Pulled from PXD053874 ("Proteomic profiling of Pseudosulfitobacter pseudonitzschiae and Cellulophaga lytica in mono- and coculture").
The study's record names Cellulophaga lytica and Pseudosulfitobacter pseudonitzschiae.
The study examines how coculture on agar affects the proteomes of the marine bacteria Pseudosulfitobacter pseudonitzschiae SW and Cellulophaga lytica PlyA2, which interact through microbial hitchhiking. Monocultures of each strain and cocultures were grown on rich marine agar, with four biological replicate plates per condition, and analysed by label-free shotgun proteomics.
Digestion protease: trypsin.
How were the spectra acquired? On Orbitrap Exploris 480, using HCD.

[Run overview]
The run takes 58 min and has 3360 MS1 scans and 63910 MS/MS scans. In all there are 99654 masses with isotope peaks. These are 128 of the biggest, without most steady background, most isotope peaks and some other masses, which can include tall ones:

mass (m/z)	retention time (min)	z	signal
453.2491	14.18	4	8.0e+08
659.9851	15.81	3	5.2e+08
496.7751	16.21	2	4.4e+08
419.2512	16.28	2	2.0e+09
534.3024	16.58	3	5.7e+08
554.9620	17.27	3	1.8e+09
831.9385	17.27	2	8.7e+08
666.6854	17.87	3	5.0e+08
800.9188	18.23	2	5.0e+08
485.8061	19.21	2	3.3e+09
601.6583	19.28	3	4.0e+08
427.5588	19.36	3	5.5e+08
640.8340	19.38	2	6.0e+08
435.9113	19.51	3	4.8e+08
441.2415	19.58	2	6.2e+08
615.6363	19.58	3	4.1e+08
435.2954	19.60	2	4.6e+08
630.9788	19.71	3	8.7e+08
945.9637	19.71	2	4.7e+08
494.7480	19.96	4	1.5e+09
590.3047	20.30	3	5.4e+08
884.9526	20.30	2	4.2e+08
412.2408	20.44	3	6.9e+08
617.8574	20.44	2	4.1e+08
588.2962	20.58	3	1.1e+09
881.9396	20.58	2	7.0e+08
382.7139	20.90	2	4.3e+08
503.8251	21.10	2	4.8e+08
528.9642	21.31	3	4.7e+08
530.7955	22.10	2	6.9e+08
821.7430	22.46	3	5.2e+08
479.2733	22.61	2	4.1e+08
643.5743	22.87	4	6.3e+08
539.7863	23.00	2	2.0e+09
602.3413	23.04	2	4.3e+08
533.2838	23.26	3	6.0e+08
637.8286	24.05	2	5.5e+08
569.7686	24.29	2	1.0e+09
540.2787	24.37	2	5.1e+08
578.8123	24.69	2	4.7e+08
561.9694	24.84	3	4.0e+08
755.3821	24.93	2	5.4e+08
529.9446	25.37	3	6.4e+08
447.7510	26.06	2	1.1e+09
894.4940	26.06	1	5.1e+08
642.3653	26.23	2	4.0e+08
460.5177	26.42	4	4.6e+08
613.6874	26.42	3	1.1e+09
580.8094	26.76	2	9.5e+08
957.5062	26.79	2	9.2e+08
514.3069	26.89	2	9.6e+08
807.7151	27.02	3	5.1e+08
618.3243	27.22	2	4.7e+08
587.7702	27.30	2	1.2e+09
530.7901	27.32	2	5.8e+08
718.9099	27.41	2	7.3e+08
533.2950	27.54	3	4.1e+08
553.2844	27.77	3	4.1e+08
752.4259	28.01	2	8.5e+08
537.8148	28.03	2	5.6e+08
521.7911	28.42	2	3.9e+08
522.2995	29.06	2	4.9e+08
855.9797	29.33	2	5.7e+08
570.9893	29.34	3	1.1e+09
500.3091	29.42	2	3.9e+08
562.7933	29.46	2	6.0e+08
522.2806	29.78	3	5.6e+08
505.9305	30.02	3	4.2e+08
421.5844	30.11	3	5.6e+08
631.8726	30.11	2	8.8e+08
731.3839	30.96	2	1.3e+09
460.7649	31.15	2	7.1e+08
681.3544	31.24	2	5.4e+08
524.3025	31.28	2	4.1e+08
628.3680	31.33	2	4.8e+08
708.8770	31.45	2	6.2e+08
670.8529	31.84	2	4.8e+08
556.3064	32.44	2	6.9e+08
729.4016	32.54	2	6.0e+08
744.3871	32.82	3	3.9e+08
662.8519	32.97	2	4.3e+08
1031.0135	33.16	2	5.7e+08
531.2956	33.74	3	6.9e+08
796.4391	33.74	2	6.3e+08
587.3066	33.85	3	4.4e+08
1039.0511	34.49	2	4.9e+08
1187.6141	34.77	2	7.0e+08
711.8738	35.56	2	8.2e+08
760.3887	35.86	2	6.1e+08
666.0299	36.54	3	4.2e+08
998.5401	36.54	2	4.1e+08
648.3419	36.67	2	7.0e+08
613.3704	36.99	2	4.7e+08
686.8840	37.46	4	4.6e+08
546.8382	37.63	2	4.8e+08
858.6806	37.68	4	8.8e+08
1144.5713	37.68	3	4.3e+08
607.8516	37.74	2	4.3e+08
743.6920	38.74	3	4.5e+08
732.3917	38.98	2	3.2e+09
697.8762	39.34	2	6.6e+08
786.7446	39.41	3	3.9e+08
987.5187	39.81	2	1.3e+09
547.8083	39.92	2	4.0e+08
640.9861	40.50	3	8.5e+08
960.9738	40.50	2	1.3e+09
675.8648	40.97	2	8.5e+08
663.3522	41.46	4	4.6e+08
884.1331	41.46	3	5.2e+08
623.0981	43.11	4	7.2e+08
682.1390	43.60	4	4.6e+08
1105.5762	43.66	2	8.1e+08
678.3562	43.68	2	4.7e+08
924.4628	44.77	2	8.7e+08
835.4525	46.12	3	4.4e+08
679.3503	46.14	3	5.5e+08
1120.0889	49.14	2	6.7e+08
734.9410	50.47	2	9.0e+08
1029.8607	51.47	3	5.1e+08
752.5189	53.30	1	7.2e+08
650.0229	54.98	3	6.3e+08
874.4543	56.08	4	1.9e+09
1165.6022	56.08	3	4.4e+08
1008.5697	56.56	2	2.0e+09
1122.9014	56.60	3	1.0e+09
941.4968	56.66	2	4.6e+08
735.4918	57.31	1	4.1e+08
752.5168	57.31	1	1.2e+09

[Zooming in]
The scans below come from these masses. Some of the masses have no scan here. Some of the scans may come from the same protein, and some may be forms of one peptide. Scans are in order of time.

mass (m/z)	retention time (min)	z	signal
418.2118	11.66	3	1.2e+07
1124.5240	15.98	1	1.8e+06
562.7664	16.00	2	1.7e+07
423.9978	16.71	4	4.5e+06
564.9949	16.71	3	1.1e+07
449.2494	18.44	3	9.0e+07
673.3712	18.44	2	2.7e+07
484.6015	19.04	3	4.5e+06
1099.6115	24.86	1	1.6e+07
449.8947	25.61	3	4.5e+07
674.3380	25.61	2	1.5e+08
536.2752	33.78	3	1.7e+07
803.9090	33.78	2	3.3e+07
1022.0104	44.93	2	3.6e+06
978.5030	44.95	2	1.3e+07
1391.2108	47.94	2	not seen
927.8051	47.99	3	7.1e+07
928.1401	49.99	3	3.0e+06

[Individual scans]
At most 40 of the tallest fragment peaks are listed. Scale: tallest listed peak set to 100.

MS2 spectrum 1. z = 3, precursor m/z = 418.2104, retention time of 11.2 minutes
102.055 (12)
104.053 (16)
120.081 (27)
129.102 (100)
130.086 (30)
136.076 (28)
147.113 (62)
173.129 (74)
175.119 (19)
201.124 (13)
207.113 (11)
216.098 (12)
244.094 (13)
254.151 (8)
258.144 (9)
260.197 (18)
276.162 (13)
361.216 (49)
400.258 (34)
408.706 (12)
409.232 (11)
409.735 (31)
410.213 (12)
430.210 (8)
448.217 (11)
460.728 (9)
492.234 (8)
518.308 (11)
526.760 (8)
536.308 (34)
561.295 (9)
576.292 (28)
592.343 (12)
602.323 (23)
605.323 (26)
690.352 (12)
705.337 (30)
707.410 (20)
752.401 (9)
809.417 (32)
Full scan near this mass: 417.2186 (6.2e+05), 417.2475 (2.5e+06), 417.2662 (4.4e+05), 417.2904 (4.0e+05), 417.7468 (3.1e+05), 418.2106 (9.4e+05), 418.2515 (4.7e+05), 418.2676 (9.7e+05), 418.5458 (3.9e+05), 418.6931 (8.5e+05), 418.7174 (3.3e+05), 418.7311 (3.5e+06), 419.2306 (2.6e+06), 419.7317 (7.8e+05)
What each peak is:
| m/z | ion |
|---|---|
| 147.113 | y1+ |
| 605.323 | y6+ |
| 752.401 | y7+ |
| 809.417 | y8+ |
| 526.760 | y10++ |
| 201.124 | b2+ |
| 129.102 | y1-H2O+ |
| 130.086 | y1-NH3+ |
| 460.728 | y9-H2O++ |
| 173.129 | a2+ |
| 244.094 | internal-GGE |
| 102.055 | immonium E |
| 120.081 | immonium F |
Call: SLNEGFSGGEKK, probability 90%
From: FeS assembly ATPase SufC (Celly_1514, F0R9K6)

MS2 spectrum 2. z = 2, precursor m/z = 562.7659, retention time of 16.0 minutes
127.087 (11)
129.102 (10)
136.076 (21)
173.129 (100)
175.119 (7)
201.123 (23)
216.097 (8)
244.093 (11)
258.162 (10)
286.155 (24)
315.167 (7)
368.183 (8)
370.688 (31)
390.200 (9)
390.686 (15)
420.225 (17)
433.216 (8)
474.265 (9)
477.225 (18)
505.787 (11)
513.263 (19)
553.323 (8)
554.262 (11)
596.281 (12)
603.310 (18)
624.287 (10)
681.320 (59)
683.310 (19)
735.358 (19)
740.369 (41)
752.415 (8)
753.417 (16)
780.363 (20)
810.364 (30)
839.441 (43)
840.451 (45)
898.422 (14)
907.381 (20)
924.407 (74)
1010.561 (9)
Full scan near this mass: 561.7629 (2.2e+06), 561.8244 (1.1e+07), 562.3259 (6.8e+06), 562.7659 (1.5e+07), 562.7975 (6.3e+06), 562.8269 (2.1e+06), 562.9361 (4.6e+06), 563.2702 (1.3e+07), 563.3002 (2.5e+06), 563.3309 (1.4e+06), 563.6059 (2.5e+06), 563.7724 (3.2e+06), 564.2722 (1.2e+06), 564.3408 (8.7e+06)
What each peak is:
| m/z | ion |
|---|---|
| 390.200 | y4+ |
| 681.320 | y7+ |
| 810.364 | y8+ |
| 924.407 | y9+ |
| 201.123 | b2+ |
| 315.167 | b3+ |
| 129.102 | y1-H2O+ |
| 907.381 | y9-NH3+ |
| 173.129 | a2+ |
| 216.097 | internal-NE-CO |
| 244.093 | internal-NE |
Call: SLNEGFSGGEK, probability 99%
From: FeS assembly ATPase SufC (Celly_1514, F0R9K6)
Looks chimeric with: VWVHEAVER [z=2] - y1+ 175.119, b2+ 286.155, y4+ 474.265, y5+ 603.310, y6+ 740.369, y7+ 839.441

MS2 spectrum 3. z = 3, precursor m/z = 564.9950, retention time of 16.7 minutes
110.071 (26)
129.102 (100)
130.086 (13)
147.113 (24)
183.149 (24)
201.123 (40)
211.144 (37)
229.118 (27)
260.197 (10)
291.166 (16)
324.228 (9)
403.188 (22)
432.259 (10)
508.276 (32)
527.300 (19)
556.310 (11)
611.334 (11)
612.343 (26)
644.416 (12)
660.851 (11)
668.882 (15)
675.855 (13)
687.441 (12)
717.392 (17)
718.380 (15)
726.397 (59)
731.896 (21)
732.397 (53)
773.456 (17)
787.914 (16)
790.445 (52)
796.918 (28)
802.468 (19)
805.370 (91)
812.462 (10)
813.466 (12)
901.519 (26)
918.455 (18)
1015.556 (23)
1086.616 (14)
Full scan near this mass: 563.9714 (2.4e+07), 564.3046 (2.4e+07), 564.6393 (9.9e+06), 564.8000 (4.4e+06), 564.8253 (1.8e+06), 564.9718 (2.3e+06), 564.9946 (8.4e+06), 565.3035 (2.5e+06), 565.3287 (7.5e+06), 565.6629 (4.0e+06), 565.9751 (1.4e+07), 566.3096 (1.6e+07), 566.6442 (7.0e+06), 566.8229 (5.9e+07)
What each peak is:
| m/z | ion |
|---|---|
| 147.113 | y1+ |
| 260.197 | y2+ |
| 687.441 | y6+ |
| 802.468 | y7+ |
| 1086.616 | y10+ |
| 612.343 | y11++ |
| 668.882 | y12++ |
| 726.397 | y13++ |
| 790.445 | y14++ |
| 527.300 | y14+++ |
| 660.851 | b12++ |
| 717.392 | b13++ |
| 129.102 | y1-H2O+ |
| 130.086 | y1-NH3+ |
| 110.071 | immonium H |
Call: IKDLHANVDGKEILK, probability 99%
From: FeS assembly ATPase SufC (Celly_1514, F0R9K6)

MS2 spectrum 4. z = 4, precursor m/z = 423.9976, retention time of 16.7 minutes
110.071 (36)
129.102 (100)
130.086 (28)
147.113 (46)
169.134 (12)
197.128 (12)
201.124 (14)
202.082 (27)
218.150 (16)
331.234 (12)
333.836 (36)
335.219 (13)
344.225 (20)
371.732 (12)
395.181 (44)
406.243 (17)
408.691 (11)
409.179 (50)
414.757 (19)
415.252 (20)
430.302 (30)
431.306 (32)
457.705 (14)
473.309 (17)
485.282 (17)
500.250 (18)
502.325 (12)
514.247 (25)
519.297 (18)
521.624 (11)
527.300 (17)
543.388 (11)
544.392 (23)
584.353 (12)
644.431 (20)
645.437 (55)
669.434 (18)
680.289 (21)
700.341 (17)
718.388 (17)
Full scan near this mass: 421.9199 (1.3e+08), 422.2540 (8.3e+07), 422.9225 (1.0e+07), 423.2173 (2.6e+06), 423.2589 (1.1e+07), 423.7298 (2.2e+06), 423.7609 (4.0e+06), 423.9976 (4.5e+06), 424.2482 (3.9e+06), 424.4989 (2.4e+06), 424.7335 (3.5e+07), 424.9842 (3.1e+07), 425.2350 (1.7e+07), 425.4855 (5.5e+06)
What each peak is:
| m/z | ion |
|---|---|
| 147.113 | y1+ |
| 502.325 | y4+ |
| 344.225 | y6++ |
| 527.300 | y14+++ |
| 129.102 | y1-H2O+ |
| 130.086 | y1-NH3+ |
| 669.434 | y6-H2O+ |
| 335.219 | y6-H2O++ |
| 110.071 | immonium H |
Call: IKDLHANVDGKEILK, probability 90%
From: FeS assembly ATPase SufC (Celly_1514, F0R9K6)
Looks chimeric with: SNTIVLAK [z=2] - b2+ 202.082, y2+ 218.150, y3+ 331.234, y4+ 430.302, y5+ 543.388, y6+ 644.431

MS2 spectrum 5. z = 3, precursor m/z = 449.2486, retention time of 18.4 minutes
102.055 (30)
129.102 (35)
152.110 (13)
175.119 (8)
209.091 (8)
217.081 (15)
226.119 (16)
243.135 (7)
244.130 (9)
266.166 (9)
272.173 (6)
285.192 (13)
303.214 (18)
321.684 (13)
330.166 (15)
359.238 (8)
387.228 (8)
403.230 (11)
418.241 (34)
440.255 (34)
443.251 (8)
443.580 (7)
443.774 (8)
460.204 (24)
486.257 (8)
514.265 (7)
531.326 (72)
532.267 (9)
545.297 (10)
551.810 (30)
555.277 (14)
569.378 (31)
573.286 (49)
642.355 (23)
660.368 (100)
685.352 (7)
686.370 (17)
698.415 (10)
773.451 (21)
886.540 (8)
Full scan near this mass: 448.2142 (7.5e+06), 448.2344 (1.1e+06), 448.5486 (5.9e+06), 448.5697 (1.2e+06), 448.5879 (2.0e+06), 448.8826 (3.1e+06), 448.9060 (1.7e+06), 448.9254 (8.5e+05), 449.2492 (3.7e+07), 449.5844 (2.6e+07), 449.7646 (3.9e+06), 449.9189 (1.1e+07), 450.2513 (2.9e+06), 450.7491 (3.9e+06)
What each peak is:
| m/z | ion |
|---|---|
| 303.214 | y2+ |
| 152.110 | y2++ |
| 418.241 | y3+ |
| 531.326 | y4+ |
| 266.166 | y4++ |
| 660.368 | y5+ |
| 773.451 | y6+ |
| 387.228 | y6++ |
| 886.540 | y7+ |
| 443.774 | y7++ |
| 551.810 | y9++ |
| 244.130 | b2+ |
| 460.204 | b4+ |
| 573.286 | b5+ |
| 686.370 | b6+ |
| 129.102 | y1-H2O+ |
| 642.355 | y5-H2O+ |
| 321.684 | y5-H2O++ |
| 226.119 | b2-H2O+ |
| 555.277 | b5-H2O+ |
| 545.297 | a5+ |
| 217.081 | internal-SE |
| 243.135 | internal-EL |
| 330.166 | internal-SEL |
| 443.251 | internal-SELL |
| 514.265 | internal-EIDR |
| 102.055 | immonium E |
Call: DKSELLEIDRK, probability 99%
From: FeS assembly ATPase SufC (Celly_1514, F0R9K6)

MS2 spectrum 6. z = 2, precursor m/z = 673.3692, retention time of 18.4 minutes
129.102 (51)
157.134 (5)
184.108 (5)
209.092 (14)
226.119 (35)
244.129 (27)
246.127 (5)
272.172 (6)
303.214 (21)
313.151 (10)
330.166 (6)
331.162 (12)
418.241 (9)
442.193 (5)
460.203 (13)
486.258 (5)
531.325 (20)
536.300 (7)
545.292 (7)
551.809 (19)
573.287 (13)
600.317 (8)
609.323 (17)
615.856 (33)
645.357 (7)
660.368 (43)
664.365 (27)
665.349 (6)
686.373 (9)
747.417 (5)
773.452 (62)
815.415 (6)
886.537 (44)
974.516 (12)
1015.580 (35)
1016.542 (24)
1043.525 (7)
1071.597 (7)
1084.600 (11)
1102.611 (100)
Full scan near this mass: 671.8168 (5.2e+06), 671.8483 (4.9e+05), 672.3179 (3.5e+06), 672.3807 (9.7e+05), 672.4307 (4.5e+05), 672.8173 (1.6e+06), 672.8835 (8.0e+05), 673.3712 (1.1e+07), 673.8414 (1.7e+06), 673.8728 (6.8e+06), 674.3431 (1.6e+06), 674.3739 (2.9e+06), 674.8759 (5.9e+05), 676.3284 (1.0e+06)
Same neutral mass as scan 5, at another charge and at about the same time. The peaks in common include scan 5's b6+, y2+, y3+, y4+, y5+, y6+, y7+ and y9++.
What each peak is:
| m/z | ion |
|---|---|
| 303.214 | y2+ |
| 418.241 | y3+ |
| 531.325 | y4+ |
| 660.368 | y5+ |
| 773.452 | y6+ |
| 886.537 | y7+ |
| 1015.580 | y8+ |
| 1102.611 | y9+ |
| 551.809 | y9++ |
| 615.856 | y10++ |
| 244.129 | b2+ |
| 331.162 | b3+ |
| 460.203 | b4+ |
| 573.287 | b5+ |
| 686.373 | b6+ |
| 815.415 | b7+ |
| 1043.525 | b9+ |
| 600.317 | b10++ |
| 129.102 | y1-H2O+ |
| 1084.600 | y9-H2O+ |
| 226.119 | b2-H2O+ |
| 313.151 | b3-H2O+ |
| 442.193 | b4-H2O+ |
| 545.292 | a5+ |
| 664.365 | precursor-H2O++ |
| 330.166 | internal-SEL |
Call: DKSELLEIDRK, probability 99%
From: FeS assembly ATPase SufC (Celly_1514, F0R9K6)

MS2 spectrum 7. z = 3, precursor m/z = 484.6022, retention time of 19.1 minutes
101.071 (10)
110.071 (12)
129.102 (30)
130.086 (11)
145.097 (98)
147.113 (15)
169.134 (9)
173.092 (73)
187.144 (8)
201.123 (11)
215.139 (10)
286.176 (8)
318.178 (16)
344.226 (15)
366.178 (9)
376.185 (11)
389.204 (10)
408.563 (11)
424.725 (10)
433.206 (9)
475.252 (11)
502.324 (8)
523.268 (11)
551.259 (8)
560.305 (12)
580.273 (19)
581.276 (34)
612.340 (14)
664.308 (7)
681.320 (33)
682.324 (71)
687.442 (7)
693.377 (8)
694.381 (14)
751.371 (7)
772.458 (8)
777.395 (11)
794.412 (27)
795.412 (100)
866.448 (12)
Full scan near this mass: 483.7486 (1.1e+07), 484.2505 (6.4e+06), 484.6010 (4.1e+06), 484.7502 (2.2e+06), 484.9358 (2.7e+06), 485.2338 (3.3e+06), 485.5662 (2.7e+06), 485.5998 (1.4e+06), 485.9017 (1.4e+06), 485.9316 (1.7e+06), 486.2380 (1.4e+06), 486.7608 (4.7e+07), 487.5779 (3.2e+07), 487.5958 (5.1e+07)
Relative to scan 4, this peptide measures about 241.18 Da lighter. Shared peaks include that scan's y1+, y4+ and y6++.
What each peak is:
| m/z | ion |
|---|---|
| 147.113 | y1+ |
| 187.144 | y3++ |
| 502.324 | y4+ |
| 687.442 | y6+ |
| 344.226 | y6++ |
| 612.340 | y11++ |
| 408.563 | y11+++ |
| 366.178 | b3+ |
| 551.259 | b5+ |
| 129.102 | y1-H2O+ |
| 130.086 | y1-NH3+ |
| 201.123 | a2+ |
| 110.071 | immonium H |
Call: DLHANVDGKEILK, probability 90%
From: FeS assembly ATPase SufC (Celly_1514, F0R9K6)
Looks chimeric with: TALTFDNGK [z=2] - b2+ 173.092, b3+ 286.176, y3+ 318.178, y4+ 433.206, y5+ 580.273, y6+ 681.320

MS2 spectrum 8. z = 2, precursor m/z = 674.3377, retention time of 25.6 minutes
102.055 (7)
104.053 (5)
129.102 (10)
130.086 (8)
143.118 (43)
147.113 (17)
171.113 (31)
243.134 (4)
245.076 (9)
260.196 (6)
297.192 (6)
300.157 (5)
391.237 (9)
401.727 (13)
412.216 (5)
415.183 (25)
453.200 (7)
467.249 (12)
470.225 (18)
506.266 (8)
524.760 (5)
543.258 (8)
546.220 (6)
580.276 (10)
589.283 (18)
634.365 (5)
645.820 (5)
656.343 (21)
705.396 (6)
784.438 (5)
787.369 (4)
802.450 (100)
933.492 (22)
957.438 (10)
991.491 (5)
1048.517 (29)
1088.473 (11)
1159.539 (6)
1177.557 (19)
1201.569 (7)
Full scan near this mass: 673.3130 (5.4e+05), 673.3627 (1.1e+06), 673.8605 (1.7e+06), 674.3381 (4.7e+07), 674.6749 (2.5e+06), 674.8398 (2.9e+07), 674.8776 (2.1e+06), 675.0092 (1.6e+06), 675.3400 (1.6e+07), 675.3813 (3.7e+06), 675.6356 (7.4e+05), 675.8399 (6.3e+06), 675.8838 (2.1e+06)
What each peak is:
| m/z | ion |
|---|---|
| 147.113 | y1+ |
| 260.196 | y2+ |
| 391.237 | y3+ |
| 506.266 | y4+ |
| 634.365 | y5+ |
| 705.396 | y6+ |
| 802.450 | y7+ |
| 401.727 | y7++ |
| 933.492 | y8+ |
| 467.249 | y8++ |
| 1048.517 | y9+ |
| 524.760 | y9++ |
| 1177.557 | y10+ |
| 589.283 | y10++ |
| 645.820 | y11++ |
| 171.113 | b2+ |
| 300.157 | b3+ |
| 415.183 | b4+ |
| 546.220 | b5+ |
| 957.438 | b9+ |
| 1088.473 | b10+ |
| 1201.569 | b11+ |
| 129.102 | y1-H2O+ |
| 130.086 | y1-NH3+ |
| 784.438 | y7-H2O+ |
| 1159.539 | y10-H2O+ |
| 580.276 | y10-H2O++ |
| 143.118 | a2+ |
| 243.134 | internal-LE |
| 245.076 | internal-ED |
| 297.192 | internal-PAK |
| 412.216 | internal-PAKD |
| 543.258 | internal-PAKDM |
| 656.343 | internal-PAKDML |
| 102.055 | immonium E |
| 104.053 | immonium M |
Call: GLEDMPAKDMLK, probability 99%
From: FeS assembly ATPase SufC (Celly_1514, F0R9K6)

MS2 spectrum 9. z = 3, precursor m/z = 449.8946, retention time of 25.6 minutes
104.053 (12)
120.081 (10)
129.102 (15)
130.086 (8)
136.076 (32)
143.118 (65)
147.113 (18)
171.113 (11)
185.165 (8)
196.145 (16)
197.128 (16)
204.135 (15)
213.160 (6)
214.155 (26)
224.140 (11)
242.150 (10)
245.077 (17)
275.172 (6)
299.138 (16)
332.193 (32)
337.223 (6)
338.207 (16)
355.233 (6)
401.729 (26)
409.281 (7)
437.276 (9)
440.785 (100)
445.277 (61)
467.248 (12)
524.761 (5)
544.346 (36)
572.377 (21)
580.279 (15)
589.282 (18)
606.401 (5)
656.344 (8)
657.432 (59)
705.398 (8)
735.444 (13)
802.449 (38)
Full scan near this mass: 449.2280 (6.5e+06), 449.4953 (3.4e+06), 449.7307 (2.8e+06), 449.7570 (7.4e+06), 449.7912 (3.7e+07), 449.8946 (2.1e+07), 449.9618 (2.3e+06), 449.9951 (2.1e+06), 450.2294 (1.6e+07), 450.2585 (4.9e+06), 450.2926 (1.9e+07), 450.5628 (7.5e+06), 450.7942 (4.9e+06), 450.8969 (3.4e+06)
The same neutral mass as scan 8, in a different charge state and at about the same time. The peaks in common include scan 8's b2+, y1+, y6+, y7+, y7++, y8++, y9++ and y10++.
What each peak is:
| m/z | ion |
|---|---|
| 147.113 | y1+ |
| 705.398 | y6+ |
| 802.449 | y7+ |
| 401.729 | y7++ |
| 467.248 | y8++ |
| 524.761 | y9++ |
| 589.282 | y10++ |
| 171.113 | b2+ |
| 129.102 | y1-H2O+ |
| 130.086 | y1-NH3+ |
| 580.279 | y10-H2O++ |
| 143.118 | a2+ |
| 656.344 | internal-PAKDML |
| 104.053 | immonium M |
Call: GLEDMPAKDMLK, probability 99%
From: FeS assembly ATPase SufC (Celly_1514, F0R9K6)
Looks chimeric with: QILVLGAGK [z=2] - y2+ 204.135, b2+ 242.150, y3+ 275.172, y4+ 332.193, b3+ 355.233, y5+ 445.277, y6+ 544.346, y7+ 657.432

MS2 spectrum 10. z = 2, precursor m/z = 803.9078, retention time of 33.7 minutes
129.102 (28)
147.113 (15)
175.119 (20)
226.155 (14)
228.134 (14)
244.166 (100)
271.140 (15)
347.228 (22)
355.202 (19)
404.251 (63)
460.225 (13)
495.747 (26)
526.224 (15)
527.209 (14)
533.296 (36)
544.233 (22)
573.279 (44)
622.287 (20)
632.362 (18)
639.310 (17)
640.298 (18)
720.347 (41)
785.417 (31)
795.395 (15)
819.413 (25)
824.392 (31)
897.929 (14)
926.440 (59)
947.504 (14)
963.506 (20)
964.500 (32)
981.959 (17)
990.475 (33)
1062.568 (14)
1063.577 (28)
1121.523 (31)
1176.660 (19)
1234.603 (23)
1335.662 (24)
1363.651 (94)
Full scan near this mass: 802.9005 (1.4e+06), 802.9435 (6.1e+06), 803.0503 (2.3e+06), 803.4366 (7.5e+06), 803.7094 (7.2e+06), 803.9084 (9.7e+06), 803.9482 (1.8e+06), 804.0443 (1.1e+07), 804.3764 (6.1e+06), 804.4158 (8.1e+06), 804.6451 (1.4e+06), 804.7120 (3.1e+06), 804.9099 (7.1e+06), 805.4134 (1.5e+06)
What each peak is:
| m/z | ion |
|---|---|
| 147.113 | y1+ |
| 244.166 | y2+ |
| 819.413 | y7+ |
| 460.225 | b7++ |
| 990.475 | b8+ |
| 495.747 | b8++ |
| 1121.523 | b9+ |
| 1234.603 | b10+ |
| 1363.651 | b11+ |
| 129.102 | y1-H2O+ |
| 226.155 | y2-H2O+ |
| 355.202 | y3-H2O+ |
| 1335.662 | a11+ |
| 795.395 | precursor-NH3++ |
Call: RNEIFQMAMLEPK, probability 99%
From: FeS assembly ATPase SufC (Celly_1514, F0R9K6)

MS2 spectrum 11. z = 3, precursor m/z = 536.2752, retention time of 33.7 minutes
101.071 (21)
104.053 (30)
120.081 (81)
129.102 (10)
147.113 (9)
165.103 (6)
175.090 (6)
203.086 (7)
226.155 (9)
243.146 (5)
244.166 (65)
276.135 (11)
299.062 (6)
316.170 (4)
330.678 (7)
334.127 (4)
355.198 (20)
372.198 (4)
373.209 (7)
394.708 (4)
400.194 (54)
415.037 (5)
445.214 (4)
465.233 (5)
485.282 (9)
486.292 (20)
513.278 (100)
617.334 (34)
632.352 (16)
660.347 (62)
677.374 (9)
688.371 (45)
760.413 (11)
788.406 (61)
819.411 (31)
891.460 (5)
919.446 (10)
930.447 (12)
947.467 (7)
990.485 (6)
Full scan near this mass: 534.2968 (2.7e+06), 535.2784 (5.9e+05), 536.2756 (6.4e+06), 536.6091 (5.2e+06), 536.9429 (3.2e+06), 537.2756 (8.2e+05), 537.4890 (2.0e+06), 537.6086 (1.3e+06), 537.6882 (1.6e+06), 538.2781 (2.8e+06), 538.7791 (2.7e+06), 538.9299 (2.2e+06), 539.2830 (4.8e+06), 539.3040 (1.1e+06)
Same neutral mass as scan 10, at another charge and at about the same time. Recurring here: that scan's b8+, y1+, y2+ and y7+.
What each peak is:
| m/z | ion |
|---|---|
| 147.113 | y1+ |
| 244.166 | y2+ |
| 373.209 | y3+ |
| 486.292 | y4+ |
| 617.334 | y5+ |
| 688.371 | y6+ |
| 819.411 | y7+ |
| 947.467 | y8+ |
| 400.194 | b3+ |
| 513.278 | b4+ |
| 660.347 | b5+ |
| 330.678 | b5++ |
| 788.406 | b6+ |
| 394.708 | b6++ |
| 919.446 | b7+ |
| 990.485 | b8+ |
| 129.102 | y1-H2O+ |
| 226.155 | y2-H2O+ |
| 355.198 | y3-H2O+ |
| 930.447 | y8-NH3+ |
| 465.233 | y8-H2O++ |
| 372.198 | a3+ |
| 485.282 | a4+ |
| 632.352 | a5+ |
| 760.413 | a6+ |
| 175.090 | internal-MA-CO |
| 203.086 | internal-MA |
| 276.135 | internal-FQ |
| 316.170 | internal-AML |
| 334.127 | internal-MAM |
| 445.214 | internal-AMLE |
| 101.071 | immonium Q |
| 104.053 | immonium M |
| 120.081 | immonium F |
Call: RNEIFQMAMLEPK, probability 99%
From: FeS assembly ATPase SufC (Celly_1514, F0R9K6)

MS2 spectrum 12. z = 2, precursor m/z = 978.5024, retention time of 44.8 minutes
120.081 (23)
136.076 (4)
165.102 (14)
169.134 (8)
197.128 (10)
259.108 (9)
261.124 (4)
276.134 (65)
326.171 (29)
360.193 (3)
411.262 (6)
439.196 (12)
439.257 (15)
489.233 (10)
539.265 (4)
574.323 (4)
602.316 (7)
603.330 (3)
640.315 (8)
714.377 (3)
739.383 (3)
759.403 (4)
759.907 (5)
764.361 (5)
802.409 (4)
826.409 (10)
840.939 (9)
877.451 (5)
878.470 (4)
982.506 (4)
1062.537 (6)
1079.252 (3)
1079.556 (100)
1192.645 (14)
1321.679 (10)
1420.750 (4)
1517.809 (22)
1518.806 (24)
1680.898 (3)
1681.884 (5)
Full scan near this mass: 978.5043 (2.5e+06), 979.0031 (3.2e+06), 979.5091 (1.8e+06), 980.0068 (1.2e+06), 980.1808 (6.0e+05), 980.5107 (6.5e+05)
What each peak is:
| m/z | ion |
|---|---|
| 539.265 | y4+ |
| 640.315 | y5+ |
| 739.383 | y6+ |
| 826.409 | y7+ |
| 982.506 | y9+ |
| 1079.556 | y10+ |
| 1192.645 | y11+ |
| 1321.679 | y12+ |
| 1420.750 | y13+ |
| 1517.809 | y14+ |
| 759.403 | y14++ |
| 1680.898 | y15+ |
| 840.939 | y15++ |
| 276.134 | b2+ |
| 439.196 | b3+ |
| 764.361 | b6+ |
| 877.451 | b7+ |
| 261.124 | y2-NH3+ |
| 1062.537 | y10-NH3+ |
| 259.108 | b2-NH3+ |
| 169.134 | internal-PV-CO |
| 197.128 | internal-PV |
| 326.171 | internal-PVE |
| 360.193 | internal-YPV |
| 439.257 | internal-PVEI |
| 489.233 | internal-YPVE |
| 120.081 | immonium F |
| 136.076 | immonium Y |
| 759.907 | y14++ iso1 |
| 1518.806 | y14+ iso1 |
Call: FQYPVEIPGVSVTNFMK, probability 99%
From: FeS assembly ATPase SufC (Celly_1514, F0R9K6)

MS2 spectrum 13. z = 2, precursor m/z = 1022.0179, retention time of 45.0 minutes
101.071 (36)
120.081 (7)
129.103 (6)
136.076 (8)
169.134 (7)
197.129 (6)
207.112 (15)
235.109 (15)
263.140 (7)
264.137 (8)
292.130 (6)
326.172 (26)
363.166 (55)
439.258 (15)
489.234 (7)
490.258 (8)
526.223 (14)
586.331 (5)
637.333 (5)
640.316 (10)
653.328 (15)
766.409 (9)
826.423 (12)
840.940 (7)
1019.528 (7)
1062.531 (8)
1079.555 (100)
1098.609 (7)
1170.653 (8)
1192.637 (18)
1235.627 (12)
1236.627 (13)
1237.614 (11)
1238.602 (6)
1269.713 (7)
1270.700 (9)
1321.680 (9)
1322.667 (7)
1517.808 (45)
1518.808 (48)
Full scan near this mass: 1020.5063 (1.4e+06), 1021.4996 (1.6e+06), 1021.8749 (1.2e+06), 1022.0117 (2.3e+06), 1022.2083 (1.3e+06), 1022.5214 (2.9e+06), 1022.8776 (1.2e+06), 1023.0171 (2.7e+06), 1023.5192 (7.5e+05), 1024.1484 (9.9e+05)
Relative to scan 12, the neutral mass is about 87.03 Da heavier. Recurring here: that scan's y5+, y7+, y10+, y11+, y12+, y14+ and y15++. Shifted by that mass: scan 12's b2+ to 363.166 (b3+ here), b3+ to 526.223 (b4+ here).
What each peak is:
| m/z | ion |
|---|---|
| 640.316 | y5+ |
| 826.423 | y7+ |
| 1079.555 | y10+ |
| 1192.637 | y11+ |
| 1321.680 | y12+ |
| 1517.808 | y14+ |
| 840.940 | y15++ |
| 235.109 | b2+ |
| 363.166 | b3+ |
| 526.223 | b4+ |
| 129.103 | y1-H2O+ |
| 1062.531 | y10-NH3+ |
| 207.112 | a2+ |
| 169.134 | internal-PV-CO |
| 197.129 | internal-PV |
| 264.137 | internal-QY-CO |
| 292.130 | internal-QY |
| 326.172 | internal-PVE |
| 439.258 | internal-PVEI |
| 489.234 | internal-YPVE |
| 101.071 | immonium Q |
| 120.081 | immonium F |
| 136.076 | immonium Y |
| 1518.808 | y14+ iso1 |
Call: SFQYPVEIPGVSVTNFMK, probability 90%
From: FeS assembly ATPase SufC (Celly_1514, F0R9K6)

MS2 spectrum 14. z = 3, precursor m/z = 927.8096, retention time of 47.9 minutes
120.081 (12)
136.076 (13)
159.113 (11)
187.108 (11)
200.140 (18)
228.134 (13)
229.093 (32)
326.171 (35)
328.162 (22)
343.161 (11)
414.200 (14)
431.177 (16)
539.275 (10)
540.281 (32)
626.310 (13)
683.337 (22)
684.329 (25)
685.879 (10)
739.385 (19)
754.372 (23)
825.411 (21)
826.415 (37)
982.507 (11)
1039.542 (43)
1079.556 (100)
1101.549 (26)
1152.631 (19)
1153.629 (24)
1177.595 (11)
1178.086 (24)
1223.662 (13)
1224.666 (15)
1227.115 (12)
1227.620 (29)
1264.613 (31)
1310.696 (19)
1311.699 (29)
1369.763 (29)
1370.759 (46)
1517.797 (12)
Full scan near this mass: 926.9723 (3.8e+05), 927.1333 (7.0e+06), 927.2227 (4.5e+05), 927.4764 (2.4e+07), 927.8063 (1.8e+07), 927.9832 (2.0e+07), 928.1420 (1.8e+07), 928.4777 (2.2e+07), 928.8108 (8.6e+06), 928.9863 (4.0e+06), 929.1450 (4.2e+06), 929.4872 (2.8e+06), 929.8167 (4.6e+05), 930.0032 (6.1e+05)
Relative to scan 13, this peptide measures about 738.39 Da heavier. Shared peaks include scan 13's y10+ and y14+. Shifted by that mass: that scan's b3+ to 1101.549 (b10+ here), b4+ to 1264.613 (b11+ here).
What each peak is:
| m/z | ion |
|---|---|
| 982.507 | y9+ |
| 1079.556 | y10+ |
| 540.281 | y10++ |
| 1517.797 | y14+ |
| 626.310 | b6+ |
| 739.385 | b7+ |
| 826.415 | b8+ |
| 1101.549 | b10+ |
| 1264.613 | b11+ |
| 326.171 | internal-PVE |
| 120.081 | immonium F |
| 136.076 | immonium Y |
Call: AHNGVFLSFQYPVEIPGVSVTNFMK, probability 90%
From: FeS assembly ATPase SufC (Celly_1514, F0R9K6)
Looks chimeric with: SVEDLSAILTAAGSSFASK [z=2] - b2+ 187.108, b4+ 431.177, y7+ 683.337, y8+ 754.372, y9+ 825.411, y11+ 1039.542, y12+ 1152.631, y13+ 1223.662, y14+ 1310.696

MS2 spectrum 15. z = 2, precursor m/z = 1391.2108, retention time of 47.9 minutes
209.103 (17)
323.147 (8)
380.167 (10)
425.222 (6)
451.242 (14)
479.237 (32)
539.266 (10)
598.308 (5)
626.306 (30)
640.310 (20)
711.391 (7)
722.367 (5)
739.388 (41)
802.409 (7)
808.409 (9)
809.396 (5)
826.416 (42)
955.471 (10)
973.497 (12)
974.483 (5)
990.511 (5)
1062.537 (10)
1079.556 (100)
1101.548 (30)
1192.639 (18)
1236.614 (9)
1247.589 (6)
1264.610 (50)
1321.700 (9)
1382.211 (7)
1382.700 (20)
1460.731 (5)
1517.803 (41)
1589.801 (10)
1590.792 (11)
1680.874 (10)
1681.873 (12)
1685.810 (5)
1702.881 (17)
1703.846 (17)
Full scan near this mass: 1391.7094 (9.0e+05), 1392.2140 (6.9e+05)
The same neutral mass as scan 14, at another charge and at about the same time. The peaks in common include that scan's b6+, b7+, b8+, b10+, b11+, y10+ and y14+.
What each peak is:
| m/z | ion |
|---|---|
| 425.222 | y3+ |
| 539.266 | y4+ |
| 640.310 | y5+ |
| 1079.556 | y10+ |
| 1192.639 | y11+ |
| 1517.803 | y14+ |
| 1680.874 | y15+ |
| 209.103 | b2+ |
| 323.147 | b3+ |
| 380.167 | b4+ |
| 479.237 | b5+ |
| 626.306 | b6+ |
| 739.388 | b7+ |
| 826.416 | b8+ |
| 973.497 | b9+ |
| 1101.548 | b10+ |
| 1264.610 | b11+ |
| 1460.731 | b13+ |
| 1702.881 | b15+ |
| 1062.537 | y10-NH3+ |
| 722.367 | b7-NH3+ |
| 808.409 | b8-H2O+ |
| 809.396 | b8-NH3+ |
| 955.471 | b9-H2O+ |
| 1247.589 | b11-NH3+ |
| 451.242 | a5+ |
| 598.308 | a6+ |
| 711.391 | a7+ |
| 1236.614 | a11+ |
| 1382.211 | precursor-H2O++ |
| 1382.700 | precursor-NH3++ |
| 1681.873 | y15+ iso1 |
Call: AHNGVFLSFQYPVEIPGVSVTNFMK, probability 99%
From: FeS assembly ATPase SufC (Celly_1514, F0R9K6)

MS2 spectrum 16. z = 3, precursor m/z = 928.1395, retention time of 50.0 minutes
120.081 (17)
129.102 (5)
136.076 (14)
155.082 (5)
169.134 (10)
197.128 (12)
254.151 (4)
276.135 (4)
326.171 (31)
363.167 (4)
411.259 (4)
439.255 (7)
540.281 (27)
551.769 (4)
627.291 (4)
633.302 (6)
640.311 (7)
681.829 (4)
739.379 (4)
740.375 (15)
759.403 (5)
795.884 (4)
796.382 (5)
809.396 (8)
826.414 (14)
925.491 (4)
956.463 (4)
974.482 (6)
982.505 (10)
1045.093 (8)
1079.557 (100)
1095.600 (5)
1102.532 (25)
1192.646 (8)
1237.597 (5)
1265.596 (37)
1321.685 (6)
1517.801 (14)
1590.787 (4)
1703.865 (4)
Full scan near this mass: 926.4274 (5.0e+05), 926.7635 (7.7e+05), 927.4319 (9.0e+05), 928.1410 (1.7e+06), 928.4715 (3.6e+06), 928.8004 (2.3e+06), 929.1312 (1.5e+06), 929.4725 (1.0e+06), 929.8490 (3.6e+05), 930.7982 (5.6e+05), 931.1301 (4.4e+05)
Against scan 15, this peptide measures about 0.99 Da heavier. Shared peaks include scan 15's y5+, y10+, y11+ and y14+. Moved by the same mass: scan 15's b6+ to 627.291, b7+ to 740.375, b9+ to 974.482, b10+ to 1102.532, b11+ to 1265.596.
What each peak is:
| m/z | ion |
|---|---|
| 640.311 | y5+ |
| 739.379 | y6+ |
| 826.414 | y7+ |
| 925.491 | y8+ |
| 982.505 | y9+ |
| 1079.557 | y10+ |
| 540.281 | y10++ |
| 1192.646 | y11+ |
| 1321.685 | y12+ |
| 1517.801 | y14+ |
| 759.403 | y14++ |
| 627.291 | b6+ |
| 740.375 | b7+ |
| 974.482 | b9+ |
| 1102.532 | b10+ |
| 551.769 | b10++ |
| 1265.596 | b11+ |
| 633.302 | b11++ |
| 681.829 | b12++ |
| 795.884 | b14++ |
| 1703.865 | b15+ |
| 129.102 | y1-H2O+ |
| 809.396 | b8-H2O+ |
| 956.463 | b9-H2O+ |
| 1237.597 | a11+ |
| 155.082 | internal-PG |
| 169.134 | internal-PV-CO |
| 197.128 | internal-PV |
| 254.151 | internal-PGV |
| 276.135 | internal-FQ |
| 326.171 | internal-PVE |
| 363.167 | internal-SFQ |
| 439.255 | internal-PVEI |
| 120.081 | immonium F |
| 136.076 | immonium Y |
| 796.382 | b14++ iso1 |
Call: AHN[Deamidated]GVFLSFQYPVEIPGVSVTNFMK, probability 90%
From: FeS assembly ATPase SufC (Celly_1514, F0R9K6)

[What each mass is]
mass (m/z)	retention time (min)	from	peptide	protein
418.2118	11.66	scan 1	SLNEGFSGGEKK	FeS assembly ATPase SufC (F0R9K6)
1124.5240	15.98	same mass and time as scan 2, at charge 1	SLNEGFSGGEK	FeS assembly ATPase SufC (F0R9K6)
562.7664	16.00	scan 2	SLNEGFSGGEK	FeS assembly ATPase SufC (F0R9K6)
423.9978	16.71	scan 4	IKDLHANVDGKEILK	FeS assembly ATPase SufC (F0R9K6)
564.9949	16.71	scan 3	IKDLHANVDGKEILK	FeS assembly ATPase SufC (F0R9K6)
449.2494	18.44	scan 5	DKSELLEIDRK	FeS assembly ATPase SufC (F0R9K6)
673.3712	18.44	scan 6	DKSELLEIDRK	FeS assembly ATPase SufC (F0R9K6)
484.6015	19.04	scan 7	DLHANVDGKEILK	FeS assembly ATPase SufC (F0R9K6)
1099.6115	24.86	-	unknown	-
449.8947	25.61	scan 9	GLEDMPAKDMLK	FeS assembly ATPase SufC (F0R9K6)
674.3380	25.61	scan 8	GLEDMPAKDMLK	FeS assembly ATPase SufC (F0R9K6)
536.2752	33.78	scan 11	RNEIFQMAMLEPK	FeS assembly ATPase SufC (F0R9K6)
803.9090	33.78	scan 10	RNEIFQMAMLEPK	FeS assembly ATPase SufC (F0R9K6)
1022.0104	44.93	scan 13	SFQYPVEIPGVSVTNFMK	FeS assembly ATPase SufC (F0R9K6)
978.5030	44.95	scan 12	FQYPVEIPGVSVTNFMK	FeS assembly ATPase SufC (F0R9K6)
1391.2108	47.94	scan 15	AHNGVFLSFQYPVEIPGVSVTNFMK	FeS assembly ATPase SufC (F0R9K6)
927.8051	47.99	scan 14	AHNGVFLSFQYPVEIPGVSVTNFMK	FeS assembly ATPase SufC (F0R9K6)
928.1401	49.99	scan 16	AHN[Deamidated]GVFLSFQYPVEIPGVSVTNFMK	FeS assembly ATPase SufC (F0R9K6)

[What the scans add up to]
- Scans 1, 2, 3, 4, 5, 6, 7, 8, 9, 10, 11, 12, 13, 14, 15 and 16: 10 peptides of FeS assembly ATPase SufC (Celly_1514, F0R9K6). These scans cover residues 4-18, 76-100, 111-122, 126-136 and 141-165 of its 250 residues.